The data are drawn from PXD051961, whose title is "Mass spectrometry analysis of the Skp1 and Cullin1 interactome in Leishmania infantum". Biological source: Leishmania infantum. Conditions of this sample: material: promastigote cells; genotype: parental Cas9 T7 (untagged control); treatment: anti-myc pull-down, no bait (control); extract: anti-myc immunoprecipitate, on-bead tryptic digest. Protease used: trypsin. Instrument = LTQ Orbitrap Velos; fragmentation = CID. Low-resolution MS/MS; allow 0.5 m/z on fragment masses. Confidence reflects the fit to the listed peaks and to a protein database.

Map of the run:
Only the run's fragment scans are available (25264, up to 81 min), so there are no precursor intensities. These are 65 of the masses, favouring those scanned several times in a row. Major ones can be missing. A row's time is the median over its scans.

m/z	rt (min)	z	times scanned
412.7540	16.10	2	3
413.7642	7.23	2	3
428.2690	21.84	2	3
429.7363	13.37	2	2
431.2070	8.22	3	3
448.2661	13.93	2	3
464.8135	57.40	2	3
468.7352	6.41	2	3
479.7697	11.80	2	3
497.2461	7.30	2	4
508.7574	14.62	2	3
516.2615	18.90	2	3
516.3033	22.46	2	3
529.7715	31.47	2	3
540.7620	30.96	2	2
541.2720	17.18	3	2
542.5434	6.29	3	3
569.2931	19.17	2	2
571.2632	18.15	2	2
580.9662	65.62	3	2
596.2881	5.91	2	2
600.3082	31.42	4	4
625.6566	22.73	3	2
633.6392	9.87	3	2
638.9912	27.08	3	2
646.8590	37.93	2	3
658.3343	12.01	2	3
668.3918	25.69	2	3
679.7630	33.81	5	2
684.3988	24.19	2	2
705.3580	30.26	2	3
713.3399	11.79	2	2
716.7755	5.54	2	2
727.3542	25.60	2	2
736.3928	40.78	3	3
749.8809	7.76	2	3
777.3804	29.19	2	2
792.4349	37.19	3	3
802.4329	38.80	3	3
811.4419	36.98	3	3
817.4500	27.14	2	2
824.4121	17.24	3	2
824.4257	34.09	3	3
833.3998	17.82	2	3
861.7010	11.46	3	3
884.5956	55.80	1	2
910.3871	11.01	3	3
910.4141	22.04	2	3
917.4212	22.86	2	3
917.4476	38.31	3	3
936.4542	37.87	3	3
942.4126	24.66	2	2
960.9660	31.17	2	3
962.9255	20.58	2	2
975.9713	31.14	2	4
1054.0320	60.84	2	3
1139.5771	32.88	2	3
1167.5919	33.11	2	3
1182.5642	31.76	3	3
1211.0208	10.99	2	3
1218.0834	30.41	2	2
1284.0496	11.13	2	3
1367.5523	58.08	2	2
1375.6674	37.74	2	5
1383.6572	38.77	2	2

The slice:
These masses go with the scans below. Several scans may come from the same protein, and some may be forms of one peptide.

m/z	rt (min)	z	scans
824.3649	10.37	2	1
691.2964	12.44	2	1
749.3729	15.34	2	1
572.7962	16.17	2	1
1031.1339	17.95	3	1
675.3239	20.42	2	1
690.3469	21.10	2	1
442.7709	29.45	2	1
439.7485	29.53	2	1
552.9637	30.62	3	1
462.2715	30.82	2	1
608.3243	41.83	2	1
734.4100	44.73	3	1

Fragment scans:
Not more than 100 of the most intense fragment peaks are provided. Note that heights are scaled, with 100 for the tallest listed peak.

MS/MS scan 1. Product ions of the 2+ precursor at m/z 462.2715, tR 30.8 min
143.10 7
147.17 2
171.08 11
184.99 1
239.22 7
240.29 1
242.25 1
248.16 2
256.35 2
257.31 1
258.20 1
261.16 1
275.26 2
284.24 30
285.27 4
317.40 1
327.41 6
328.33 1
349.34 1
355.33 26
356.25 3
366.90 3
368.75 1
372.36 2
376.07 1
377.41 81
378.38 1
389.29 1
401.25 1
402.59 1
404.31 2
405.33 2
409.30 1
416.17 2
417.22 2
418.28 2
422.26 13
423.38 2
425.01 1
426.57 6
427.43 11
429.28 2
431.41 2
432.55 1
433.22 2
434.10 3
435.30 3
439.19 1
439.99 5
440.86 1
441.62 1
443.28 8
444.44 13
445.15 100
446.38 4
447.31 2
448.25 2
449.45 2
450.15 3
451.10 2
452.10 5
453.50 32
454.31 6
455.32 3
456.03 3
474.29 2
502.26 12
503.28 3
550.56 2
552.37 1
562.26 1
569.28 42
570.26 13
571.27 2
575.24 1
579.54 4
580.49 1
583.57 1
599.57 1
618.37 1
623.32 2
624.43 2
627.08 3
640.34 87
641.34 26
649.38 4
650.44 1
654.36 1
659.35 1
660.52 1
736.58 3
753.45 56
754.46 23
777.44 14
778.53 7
Shortlist:
1. GLIAFFQK [confident, 99%]
Identified fragments:
  143.10 a2+
  171.08 b2+
  284.24 b3+
  355.33 b4+
  356.25 b4+ iso1
  377.41 y6++
  404.31 y3-H2O+
  422.26 y3+
  423.38 y3+ iso1
  453.50 precursor-H2O++
  474.29 a5+
  502.26 b5+
  503.28 b5+ iso1
  569.28 y4+
  570.26 y4+ iso1
  640.34 y5+
  641.34 y5+ iso1
  649.38 b6+
  650.44 b6+ iso1
  753.45 y6+
  754.46 y6+ iso1
  777.44 b7+
  778.53 b7+ iso1

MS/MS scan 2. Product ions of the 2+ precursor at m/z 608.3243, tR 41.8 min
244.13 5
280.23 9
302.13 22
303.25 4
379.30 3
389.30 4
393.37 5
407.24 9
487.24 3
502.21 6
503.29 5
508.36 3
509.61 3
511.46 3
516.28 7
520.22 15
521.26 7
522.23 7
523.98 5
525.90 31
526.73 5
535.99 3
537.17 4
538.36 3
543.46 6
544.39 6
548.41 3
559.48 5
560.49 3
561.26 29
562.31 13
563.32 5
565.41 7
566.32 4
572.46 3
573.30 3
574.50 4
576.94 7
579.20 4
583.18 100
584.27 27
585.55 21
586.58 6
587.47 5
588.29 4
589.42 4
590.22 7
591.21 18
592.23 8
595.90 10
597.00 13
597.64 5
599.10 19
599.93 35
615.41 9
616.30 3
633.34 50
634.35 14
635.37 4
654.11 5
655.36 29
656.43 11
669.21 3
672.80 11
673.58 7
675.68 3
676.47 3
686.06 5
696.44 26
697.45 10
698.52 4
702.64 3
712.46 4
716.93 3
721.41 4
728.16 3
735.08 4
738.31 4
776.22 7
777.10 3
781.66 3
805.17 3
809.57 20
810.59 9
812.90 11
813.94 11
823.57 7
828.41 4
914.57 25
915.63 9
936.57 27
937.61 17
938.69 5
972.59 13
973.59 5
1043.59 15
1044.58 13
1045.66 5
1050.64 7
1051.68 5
Shortlist:
1. STISGHLLMEK [probable, 90%]
Identified fragments:
  302.13 b3+
  407.24 y3+
  502.21 y4-H2O+
  520.22 y4+
  583.18 b6+
  584.27 b6+ iso1
  599.10 precursor-H2O++
  615.41 y5-H2O+
  633.34 y5+
  634.35 y5+ iso1
  696.44 b7+
  697.45 b7+ iso1
  809.57 b8+
  810.59 b8+ iso1
  914.57 y8+
  915.63 y8+ iso1

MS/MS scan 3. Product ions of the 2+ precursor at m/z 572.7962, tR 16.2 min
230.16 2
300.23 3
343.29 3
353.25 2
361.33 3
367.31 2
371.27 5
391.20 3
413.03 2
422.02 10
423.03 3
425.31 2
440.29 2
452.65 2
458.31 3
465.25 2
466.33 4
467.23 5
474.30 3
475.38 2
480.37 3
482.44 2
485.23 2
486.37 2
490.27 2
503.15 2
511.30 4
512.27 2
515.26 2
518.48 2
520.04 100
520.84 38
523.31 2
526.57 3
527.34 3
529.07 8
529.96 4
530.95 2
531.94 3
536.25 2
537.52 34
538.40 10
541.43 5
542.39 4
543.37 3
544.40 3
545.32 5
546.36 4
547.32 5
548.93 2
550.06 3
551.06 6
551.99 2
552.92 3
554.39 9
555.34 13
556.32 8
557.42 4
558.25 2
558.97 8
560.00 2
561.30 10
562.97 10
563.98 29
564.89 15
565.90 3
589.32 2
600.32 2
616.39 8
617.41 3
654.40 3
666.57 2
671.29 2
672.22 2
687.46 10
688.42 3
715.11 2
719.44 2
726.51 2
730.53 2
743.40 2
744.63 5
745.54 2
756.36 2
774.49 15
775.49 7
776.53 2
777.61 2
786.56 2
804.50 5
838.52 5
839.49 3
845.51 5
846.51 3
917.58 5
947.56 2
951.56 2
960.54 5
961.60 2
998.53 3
Shortlist:
1. SPDASAAADIVK [confident, 99%]
Identified fragments:
  300.23 b3+
  343.29 a4+
  371.27 b4+
  440.29 b5-H2O+
  458.31 b5+
  474.30 y4+
  511.30 b6-H2O+
  527.34 y5-H2O+
  545.32 y5+
  563.98 precursor-H2O++
  616.39 y6+
  617.41 y6+ iso1
  687.46 y7+
  688.42 y7+ iso1
  774.49 y8+
  775.49 y8+ iso1
  845.51 y9+
  846.51 y9+ iso1
  960.54 y10+
  961.60 y10+ iso1
  998.53 b11+

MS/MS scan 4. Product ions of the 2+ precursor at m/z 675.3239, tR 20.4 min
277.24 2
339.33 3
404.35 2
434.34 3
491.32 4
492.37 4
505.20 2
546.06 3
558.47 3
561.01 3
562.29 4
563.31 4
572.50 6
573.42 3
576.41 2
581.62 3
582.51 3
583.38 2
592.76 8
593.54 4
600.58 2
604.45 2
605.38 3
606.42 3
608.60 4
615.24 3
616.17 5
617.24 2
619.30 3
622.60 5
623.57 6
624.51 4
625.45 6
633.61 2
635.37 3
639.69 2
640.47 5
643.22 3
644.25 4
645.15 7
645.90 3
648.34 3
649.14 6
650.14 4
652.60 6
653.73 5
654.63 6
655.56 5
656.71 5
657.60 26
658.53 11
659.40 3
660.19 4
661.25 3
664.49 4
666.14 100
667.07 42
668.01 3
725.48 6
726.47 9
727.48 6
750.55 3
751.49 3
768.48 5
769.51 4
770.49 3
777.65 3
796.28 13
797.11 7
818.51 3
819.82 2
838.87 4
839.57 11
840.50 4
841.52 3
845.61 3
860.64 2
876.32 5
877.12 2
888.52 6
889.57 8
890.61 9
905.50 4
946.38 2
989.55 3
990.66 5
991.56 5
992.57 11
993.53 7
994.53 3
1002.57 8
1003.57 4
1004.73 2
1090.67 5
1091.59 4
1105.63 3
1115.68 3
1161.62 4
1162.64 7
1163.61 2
Shortlist:
1. YAIYATEEAYR [unlikely, 35%]
Identified fragments:
  582.51 b5+
  666.14 precursor-H2O++
  768.48 y6+
  839.57 y7+
  840.50 y7+ iso1
  1002.57 y8+
  1003.57 y8+ iso1
  1115.68 y9+

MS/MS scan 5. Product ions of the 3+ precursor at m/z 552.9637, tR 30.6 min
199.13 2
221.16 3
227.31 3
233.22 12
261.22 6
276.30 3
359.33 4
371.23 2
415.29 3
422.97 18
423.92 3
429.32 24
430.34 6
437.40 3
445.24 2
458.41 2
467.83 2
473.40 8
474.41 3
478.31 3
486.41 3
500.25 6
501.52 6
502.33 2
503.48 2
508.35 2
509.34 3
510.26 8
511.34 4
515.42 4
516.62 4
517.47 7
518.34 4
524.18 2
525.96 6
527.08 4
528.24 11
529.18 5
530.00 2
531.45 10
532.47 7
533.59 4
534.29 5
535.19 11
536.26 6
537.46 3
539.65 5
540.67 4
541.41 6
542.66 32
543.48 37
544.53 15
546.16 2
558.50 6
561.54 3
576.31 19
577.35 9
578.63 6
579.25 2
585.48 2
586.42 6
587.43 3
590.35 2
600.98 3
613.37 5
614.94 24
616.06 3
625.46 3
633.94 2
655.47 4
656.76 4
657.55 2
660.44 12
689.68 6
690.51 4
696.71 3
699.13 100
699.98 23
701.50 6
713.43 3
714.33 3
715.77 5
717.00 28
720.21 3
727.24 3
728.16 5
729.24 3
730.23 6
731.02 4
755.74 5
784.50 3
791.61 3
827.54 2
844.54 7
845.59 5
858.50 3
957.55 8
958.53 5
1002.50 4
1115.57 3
Shortlist:
1. FIFQHAEELLPGGAK [confident, 99%]
Identified fragments:
  233.22 a2+
  261.22 b2+
  429.32 y5+
  430.34 y5+ iso1
  542.66 y6+
  614.94 b10++
  699.13 y13++
  784.50 y8+
  1002.50 b8+
  1115.57 b9+

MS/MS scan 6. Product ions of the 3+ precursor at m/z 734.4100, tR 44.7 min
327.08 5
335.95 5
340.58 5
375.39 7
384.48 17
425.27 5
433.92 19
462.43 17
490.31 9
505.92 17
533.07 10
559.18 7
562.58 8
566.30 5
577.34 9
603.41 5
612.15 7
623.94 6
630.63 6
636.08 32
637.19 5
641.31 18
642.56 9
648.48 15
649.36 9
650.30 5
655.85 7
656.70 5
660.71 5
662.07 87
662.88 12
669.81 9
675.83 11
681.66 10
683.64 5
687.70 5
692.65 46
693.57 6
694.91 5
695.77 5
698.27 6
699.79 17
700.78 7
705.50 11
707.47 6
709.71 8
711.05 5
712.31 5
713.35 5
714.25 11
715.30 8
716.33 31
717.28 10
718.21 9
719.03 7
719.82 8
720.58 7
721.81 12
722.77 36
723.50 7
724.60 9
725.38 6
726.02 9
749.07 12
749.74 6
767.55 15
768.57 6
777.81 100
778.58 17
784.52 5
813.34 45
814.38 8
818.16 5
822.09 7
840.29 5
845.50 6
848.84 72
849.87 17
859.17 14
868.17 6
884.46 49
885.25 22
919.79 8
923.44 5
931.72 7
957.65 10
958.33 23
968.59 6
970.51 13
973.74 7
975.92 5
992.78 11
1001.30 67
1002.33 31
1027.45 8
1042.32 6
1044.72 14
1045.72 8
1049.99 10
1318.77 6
Shortlist:
1. LSSFAAAGLLFLSGVPHSALSR [confident, 99%]
Identified fragments:
  384.48 y7++
  433.92 y8++
  505.92 y10++
  562.58 y11++
  577.34 b6+
  636.08 y12++
  648.48 b7+
  692.65 y13++
  705.50 b8+
  749.07 y14++
  767.55 y7+
  768.57 y7+ iso1
  777.81 y15++
  813.34 y16++
  848.84 y17++
  884.46 y18++
  931.72 b10+
  957.65 y19++
  970.51 b20++
  1001.30 y20++
  1044.72 y21++

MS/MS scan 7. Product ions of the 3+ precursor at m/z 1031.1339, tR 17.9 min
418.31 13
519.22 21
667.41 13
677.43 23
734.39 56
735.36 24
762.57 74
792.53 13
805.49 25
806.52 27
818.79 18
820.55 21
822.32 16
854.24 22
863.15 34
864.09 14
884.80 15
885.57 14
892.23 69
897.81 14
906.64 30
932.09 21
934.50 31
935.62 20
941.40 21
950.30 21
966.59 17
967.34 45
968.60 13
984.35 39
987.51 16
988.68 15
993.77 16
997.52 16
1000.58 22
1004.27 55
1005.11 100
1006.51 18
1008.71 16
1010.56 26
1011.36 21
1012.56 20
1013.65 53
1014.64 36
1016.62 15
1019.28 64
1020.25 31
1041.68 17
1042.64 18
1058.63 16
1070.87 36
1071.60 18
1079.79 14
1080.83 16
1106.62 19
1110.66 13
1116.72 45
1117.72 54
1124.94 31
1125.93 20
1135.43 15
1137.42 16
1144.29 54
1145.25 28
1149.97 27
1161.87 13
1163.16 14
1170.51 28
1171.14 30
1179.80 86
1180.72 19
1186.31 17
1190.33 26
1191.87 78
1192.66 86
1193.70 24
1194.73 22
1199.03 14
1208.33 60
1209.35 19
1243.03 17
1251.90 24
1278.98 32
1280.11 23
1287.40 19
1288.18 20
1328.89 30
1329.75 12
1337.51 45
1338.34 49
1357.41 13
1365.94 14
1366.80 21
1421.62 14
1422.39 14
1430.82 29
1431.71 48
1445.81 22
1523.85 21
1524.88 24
Shortlist:
1. THGDGVEASPSEAAATTAASSSTAEAGSATGEGR [confident, 99%]
Identified fragments:
  418.31 y4+
  519.22 y5+
  677.43 y7+
  734.39 y8+
  735.36 y8+ iso1
  805.49 y9+
  863.15 b19++
  892.23 y20++
  906.64 b20++
  934.50 y10+
  935.62 y10+ iso1
  950.30 b21++
  993.77 b22++
  1070.87 y24++
  1079.79 b24++
  1106.62 y12+
  1144.29 b25++
  1163.16 y26++
  1179.80 b26++
  1199.03 y27++ or b27-H2O++
  1208.33 b27++
  1251.90 b28++
  1287.40 b29++
  1337.51 b30++
  1421.62 y16-NH3+ or b32-H2O++
  1430.82 b32++

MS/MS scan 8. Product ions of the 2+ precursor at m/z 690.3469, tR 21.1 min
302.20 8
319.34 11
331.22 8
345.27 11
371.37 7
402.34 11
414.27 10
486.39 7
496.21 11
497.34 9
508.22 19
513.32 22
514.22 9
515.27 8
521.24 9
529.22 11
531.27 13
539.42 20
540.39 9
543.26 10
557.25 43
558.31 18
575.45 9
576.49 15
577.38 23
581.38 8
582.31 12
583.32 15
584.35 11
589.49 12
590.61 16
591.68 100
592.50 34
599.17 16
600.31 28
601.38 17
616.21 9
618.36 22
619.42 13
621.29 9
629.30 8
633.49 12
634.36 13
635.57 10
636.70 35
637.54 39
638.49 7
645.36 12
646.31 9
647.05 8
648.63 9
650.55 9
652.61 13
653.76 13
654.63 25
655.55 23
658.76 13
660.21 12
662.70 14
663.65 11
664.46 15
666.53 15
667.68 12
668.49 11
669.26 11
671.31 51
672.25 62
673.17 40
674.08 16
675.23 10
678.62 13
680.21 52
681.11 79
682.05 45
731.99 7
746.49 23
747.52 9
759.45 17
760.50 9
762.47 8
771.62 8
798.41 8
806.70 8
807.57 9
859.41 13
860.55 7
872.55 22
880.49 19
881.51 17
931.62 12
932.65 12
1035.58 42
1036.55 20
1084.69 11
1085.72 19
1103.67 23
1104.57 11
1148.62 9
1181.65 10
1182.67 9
Shortlist:
1. YLDEIQSEGIGR [confident, 99%]
Identified fragments:
  345.27 y3+
  402.34 y4+
  521.24 b4+
  531.27 y5+
  618.36 y6+
  634.36 b5+
  681.11 precursor-H2O++
  746.49 y7+
  747.52 y7+ iso1
  762.47 b6+
  859.41 y8+
  860.55 y8+ iso1
  1035.58 b9+
  1036.55 b9+ iso1
  1103.67 y10+
  1104.57 y10+ iso1
  1148.62 b10+

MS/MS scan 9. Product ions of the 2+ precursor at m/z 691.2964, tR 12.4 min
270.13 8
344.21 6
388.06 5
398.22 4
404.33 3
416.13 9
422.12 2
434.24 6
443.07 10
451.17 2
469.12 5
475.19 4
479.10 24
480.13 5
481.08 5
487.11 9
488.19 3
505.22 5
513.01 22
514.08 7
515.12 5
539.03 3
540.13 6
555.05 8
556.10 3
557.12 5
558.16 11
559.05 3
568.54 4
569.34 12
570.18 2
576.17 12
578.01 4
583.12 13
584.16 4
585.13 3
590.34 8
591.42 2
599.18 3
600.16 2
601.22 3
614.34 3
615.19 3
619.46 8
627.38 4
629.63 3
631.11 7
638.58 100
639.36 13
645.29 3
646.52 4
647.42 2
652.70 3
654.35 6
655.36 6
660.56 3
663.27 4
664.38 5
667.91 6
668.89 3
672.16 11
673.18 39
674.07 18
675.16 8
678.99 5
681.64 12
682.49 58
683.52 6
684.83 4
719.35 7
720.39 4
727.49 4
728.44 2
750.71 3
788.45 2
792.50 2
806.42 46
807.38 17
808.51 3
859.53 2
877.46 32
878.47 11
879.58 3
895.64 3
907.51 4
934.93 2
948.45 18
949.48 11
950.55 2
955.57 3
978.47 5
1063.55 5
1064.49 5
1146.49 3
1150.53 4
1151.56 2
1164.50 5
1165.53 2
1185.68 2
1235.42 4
Shortlist:
1. SGSSDAASEDAWAK [confident, 99%]
Identified fragments:
  404.33 y3+
  416.13 b5-H2O+
  434.24 b5+
  487.11 b6-H2O+
  488.19 b6-H2O+ iso1
  505.22 b6+
  558.16 b7-H2O+
  559.05 b7-H2O+ iso1
  576.17 b7+
  590.34 y5+
  591.42 y5+ iso1
  645.29 b8-H2O+
  663.27 b8+
  682.49 precursor-H2O++
  719.35 y6+
  720.39 y6+ iso1
  788.45 y7-H2O+
  806.42 y7+
  807.38 y7+ iso1
  877.46 y8+
  878.47 y8+ iso1
  948.45 y9+
  949.48 y9+ iso1
  978.47 b11+
  1063.55 y10+
  1146.49 b12-H2O+
  1150.53 y11+
  1151.56 y11+ iso1
  1164.50 b12+
  1165.53 b12+ iso1
  1235.42 b13+

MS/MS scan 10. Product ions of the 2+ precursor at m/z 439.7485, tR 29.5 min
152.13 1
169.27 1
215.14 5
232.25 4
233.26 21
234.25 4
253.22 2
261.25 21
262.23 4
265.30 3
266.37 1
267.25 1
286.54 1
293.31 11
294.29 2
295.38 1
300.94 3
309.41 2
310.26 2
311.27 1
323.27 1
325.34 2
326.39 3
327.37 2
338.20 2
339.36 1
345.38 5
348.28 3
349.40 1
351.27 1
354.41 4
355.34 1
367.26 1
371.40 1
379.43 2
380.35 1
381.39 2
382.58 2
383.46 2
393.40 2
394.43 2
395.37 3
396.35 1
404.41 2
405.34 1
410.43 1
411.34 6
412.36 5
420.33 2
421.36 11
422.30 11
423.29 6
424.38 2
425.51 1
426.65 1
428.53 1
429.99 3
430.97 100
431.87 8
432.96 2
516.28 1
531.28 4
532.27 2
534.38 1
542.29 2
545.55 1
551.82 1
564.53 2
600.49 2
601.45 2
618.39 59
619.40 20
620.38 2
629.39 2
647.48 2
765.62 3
Shortlist:
1. LFSWLGR [probable, 95%]
Identified fragments:
  215.14 y2-NH3+
  232.25 y2+
  233.26 a2+
  261.25 b2+
  345.38 y3+
  348.28 b3+
  430.97 precursor-H2O++
  618.39 y5+
  619.40 y5+ iso1
  647.48 b5+
  765.62 y6+

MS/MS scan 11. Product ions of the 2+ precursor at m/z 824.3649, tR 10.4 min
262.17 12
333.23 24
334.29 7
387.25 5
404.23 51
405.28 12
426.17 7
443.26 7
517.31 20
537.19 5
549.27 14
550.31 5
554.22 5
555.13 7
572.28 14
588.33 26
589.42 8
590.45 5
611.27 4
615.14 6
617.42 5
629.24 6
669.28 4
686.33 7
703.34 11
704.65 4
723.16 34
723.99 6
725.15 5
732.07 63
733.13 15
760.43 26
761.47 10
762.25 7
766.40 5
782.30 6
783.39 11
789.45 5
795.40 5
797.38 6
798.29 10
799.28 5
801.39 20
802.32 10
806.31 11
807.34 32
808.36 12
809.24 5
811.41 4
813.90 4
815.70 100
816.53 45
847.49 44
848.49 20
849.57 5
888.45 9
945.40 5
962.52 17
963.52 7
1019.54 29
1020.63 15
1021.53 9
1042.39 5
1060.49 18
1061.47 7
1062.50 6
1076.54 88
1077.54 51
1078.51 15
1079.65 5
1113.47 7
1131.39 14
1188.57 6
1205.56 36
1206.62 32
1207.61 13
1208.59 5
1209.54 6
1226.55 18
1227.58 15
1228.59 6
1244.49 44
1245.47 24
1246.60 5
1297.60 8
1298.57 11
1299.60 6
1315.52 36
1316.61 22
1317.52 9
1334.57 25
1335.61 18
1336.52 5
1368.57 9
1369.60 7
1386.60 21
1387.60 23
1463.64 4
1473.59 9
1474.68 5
Shortlist:
1. GQQEEGGDSGDALAASR [confident, 99%]
Identified fragments:
  262.17 y2+
  333.23 y3+
  387.25 y4-NH3+
  404.23 y4+
  405.28 y4+ iso1
  426.17 b4-NH3+
  443.26 b4+
  517.31 y5+
  554.22 b5-H2O+
  555.13 b5-NH3+
  572.28 b5+
  588.33 y6+
  589.42 y6+ iso1
  611.27 b6-H2O+
  629.24 b6+
  669.28 b7-NH3+
  703.34 y7+
  732.07 y15++
  760.43 y8+
  761.47 y8+ iso1
  783.39 b8-H2O+
  801.39 b8+
  802.32 b8+ iso1
  815.70 precursor-H2O++
  847.49 y9+
  848.49 y9+ iso1
  888.45 b9+
  962.52 y10+
  963.52 y10+ iso1
  1019.54 y11+
  1020.63 y11+ iso1
  1042.39 b11-H2O+
  1060.49 b11+
  1061.47 b11+ iso1
  1076.54 y12+
  1077.54 y12+ iso1
  1113.47 b12-H2O+
  1131.39 b12+
  1188.57 y13-NH3+
  1205.56 y13+
  1206.62 y13+ iso1
  1226.55 b13-H2O+
  1227.58 b13-H2O+ iso1
  1244.49 b13+
  1245.47 b13+ iso1
  1297.60 b14-H2O+
  1298.57 b14-NH3+
  1299.60 b14-NH3+ iso1
  1315.52 b14+
  1334.57 y14+
  1335.61 y14+ iso1
  1368.57 b15-H2O+
  1386.60 b15+
  1473.59 b16+
  1474.68 b16+ iso1

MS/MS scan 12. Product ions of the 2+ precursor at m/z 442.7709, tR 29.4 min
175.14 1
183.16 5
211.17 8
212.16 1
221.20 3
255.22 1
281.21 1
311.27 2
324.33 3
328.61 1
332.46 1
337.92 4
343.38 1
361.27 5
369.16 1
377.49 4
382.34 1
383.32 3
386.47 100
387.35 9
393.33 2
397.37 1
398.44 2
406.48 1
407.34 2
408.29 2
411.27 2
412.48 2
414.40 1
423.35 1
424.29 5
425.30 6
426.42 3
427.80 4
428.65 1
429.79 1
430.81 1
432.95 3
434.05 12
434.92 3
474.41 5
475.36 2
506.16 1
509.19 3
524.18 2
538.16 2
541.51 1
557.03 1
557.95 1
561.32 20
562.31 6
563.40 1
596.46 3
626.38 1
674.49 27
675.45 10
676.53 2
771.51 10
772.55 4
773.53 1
Shortlist:
1. LPLSLWR [confident, 99%]
Identified fragments:
  183.16 a2+
  211.17 b2+
  324.33 b3+
  337.92 y5++
  361.27 y2+
  383.32 a4+
  386.47 y6++
  411.27 b4+
  434.05 precursor-H2O++
  474.41 y3+
  475.36 y3+ iso1
  561.32 y4+
  562.31 y4+ iso1
  674.49 y5+
  675.45 y5+ iso1
  771.51 y6+
  772.55 y6+ iso1

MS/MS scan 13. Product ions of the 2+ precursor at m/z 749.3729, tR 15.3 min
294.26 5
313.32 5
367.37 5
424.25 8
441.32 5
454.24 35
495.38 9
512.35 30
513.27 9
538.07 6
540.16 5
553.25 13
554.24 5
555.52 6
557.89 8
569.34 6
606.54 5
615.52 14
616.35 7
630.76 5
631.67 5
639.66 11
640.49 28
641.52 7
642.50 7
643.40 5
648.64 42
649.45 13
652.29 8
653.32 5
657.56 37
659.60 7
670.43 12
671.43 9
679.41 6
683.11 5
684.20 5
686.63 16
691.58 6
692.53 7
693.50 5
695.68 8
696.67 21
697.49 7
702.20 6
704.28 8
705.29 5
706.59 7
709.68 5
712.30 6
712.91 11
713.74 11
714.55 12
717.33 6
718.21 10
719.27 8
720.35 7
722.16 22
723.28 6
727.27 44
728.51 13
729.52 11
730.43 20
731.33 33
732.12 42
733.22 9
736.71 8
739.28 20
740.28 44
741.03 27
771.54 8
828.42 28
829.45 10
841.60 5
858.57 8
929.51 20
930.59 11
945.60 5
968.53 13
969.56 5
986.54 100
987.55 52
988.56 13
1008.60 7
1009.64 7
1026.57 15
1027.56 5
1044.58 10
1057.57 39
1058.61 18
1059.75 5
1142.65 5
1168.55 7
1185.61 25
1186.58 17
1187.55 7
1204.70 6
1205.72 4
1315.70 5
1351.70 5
Shortlist:
1. LAQQAGTTSSVC(+57.02)FK [confident, 99%]
Identified fragments:
  294.26 y2+
  313.32 b3+
  424.25 b4-NH3+
  441.32 b4+
  454.24 y3+
  495.38 b5-NH3+
  512.35 b5+
  513.27 b5+ iso1
  553.25 y4+
  554.24 y4+ iso1
  569.34 b6+
  640.49 y5+
  641.52 y5+ iso1
  657.56 y12++
  670.43 b7+
  727.27 y6+
  740.28 precursor-H2O++
  771.54 b8+
  828.42 y7+
  829.45 y7+ iso1
  858.57 b9+
  929.51 y8+
  930.59 y8+ iso1
  945.60 b10+
  968.53 y9-H2O+
  986.54 y9+
  987.55 y9+ iso1
  1026.57 b11-H2O+
  1044.58 b11+
  1057.57 y10+
  1058.61 y10+ iso1
  1168.55 y11-NH3+
  1185.61 y11+
  1204.70 b12+
  1205.72 b12+ iso1
  1351.70 b13+

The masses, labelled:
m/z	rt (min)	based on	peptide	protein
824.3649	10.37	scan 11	GQQEEGGDSGDALAASR	U3 small nucleolar RNA-associated protein 6 N-terminal domain-containing protein (A4IB97)
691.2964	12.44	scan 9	SGSSDAASEDAWAK	U3 small nucleolar RNA-associated protein 6 N-terminal domain-containing protein (A4IB97)
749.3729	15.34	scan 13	LAQQAGTTSSVC(+57.02)FK	U3 small nucleolar RNA-associated protein 6 N-terminal domain-containing protein (A4IB97)
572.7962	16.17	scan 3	SPDASAAADIVK	Hypothetical_protein_-_conserved (A0A6L0WIK2)
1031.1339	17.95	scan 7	THGDGVEASPSEAAATTAASSSTAEAGSATGEGR	Hypothetical_protein_-_conserved (A0A6L0WIK2)
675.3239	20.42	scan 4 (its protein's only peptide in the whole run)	YAIYATEEAYR (only a guess)	Ribosomal_protein_L9_-_N-terminal_domain_containing_protein_-_putative (A0A6L0WJL9), if the peptide is right (rests on one peptide)
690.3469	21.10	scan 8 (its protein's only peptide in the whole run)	YLDEIQSEGIGR	Replication protein A subunit (A0A6L0XHZ4) (rests on one peptide)
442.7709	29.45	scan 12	LPLSLWR	U3 small nucleolar RNA-associated protein 6 N-terminal domain-containing protein (A4IB97)
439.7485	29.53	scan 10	LFSWLGR	U3 small nucleolar RNA-associated protein 6 N-terminal domain-containing protein (A4IB97)
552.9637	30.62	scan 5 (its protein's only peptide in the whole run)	FIFQHAEELLPGGAK	Amidohydrolase_-_putative (A0A6L0XKQ3) (rests on one peptide)
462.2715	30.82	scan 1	GLIAFFQK	40S_ribosomal_protein_S16_-_putative (A0A6L0XIB0)
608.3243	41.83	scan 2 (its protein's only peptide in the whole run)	STISGHLLMEK	Eukaryotic_release_factor_3_-_putative (A0A6L0WUP1) (rests on one peptide)
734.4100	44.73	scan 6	LSSFAAAGLLFLSGVPHSALSR	U3 small nucleolar RNA-associated protein 6 N-terminal domain-containing protein (A4IB97)

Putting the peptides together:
- Scans 3 and 7: 2 peptides of Hypothetical_protein_-_conserved (LINF_050008400, A0A6L0WIK2). These scans cover residues 150-183 and 208-219 of its 371 residues.
- Scans 6, 9, 10, 11, 12 and 13: 6 peptides of U3 small nucleolar RNA-associated protein 6 N-terminal domain-containing protein (LINJ_35_1980, A4IB97). These scans cover residues 662-678, 716-729, 755-761, 825-846, 864-870 and 993-1006 of its 1061 residues.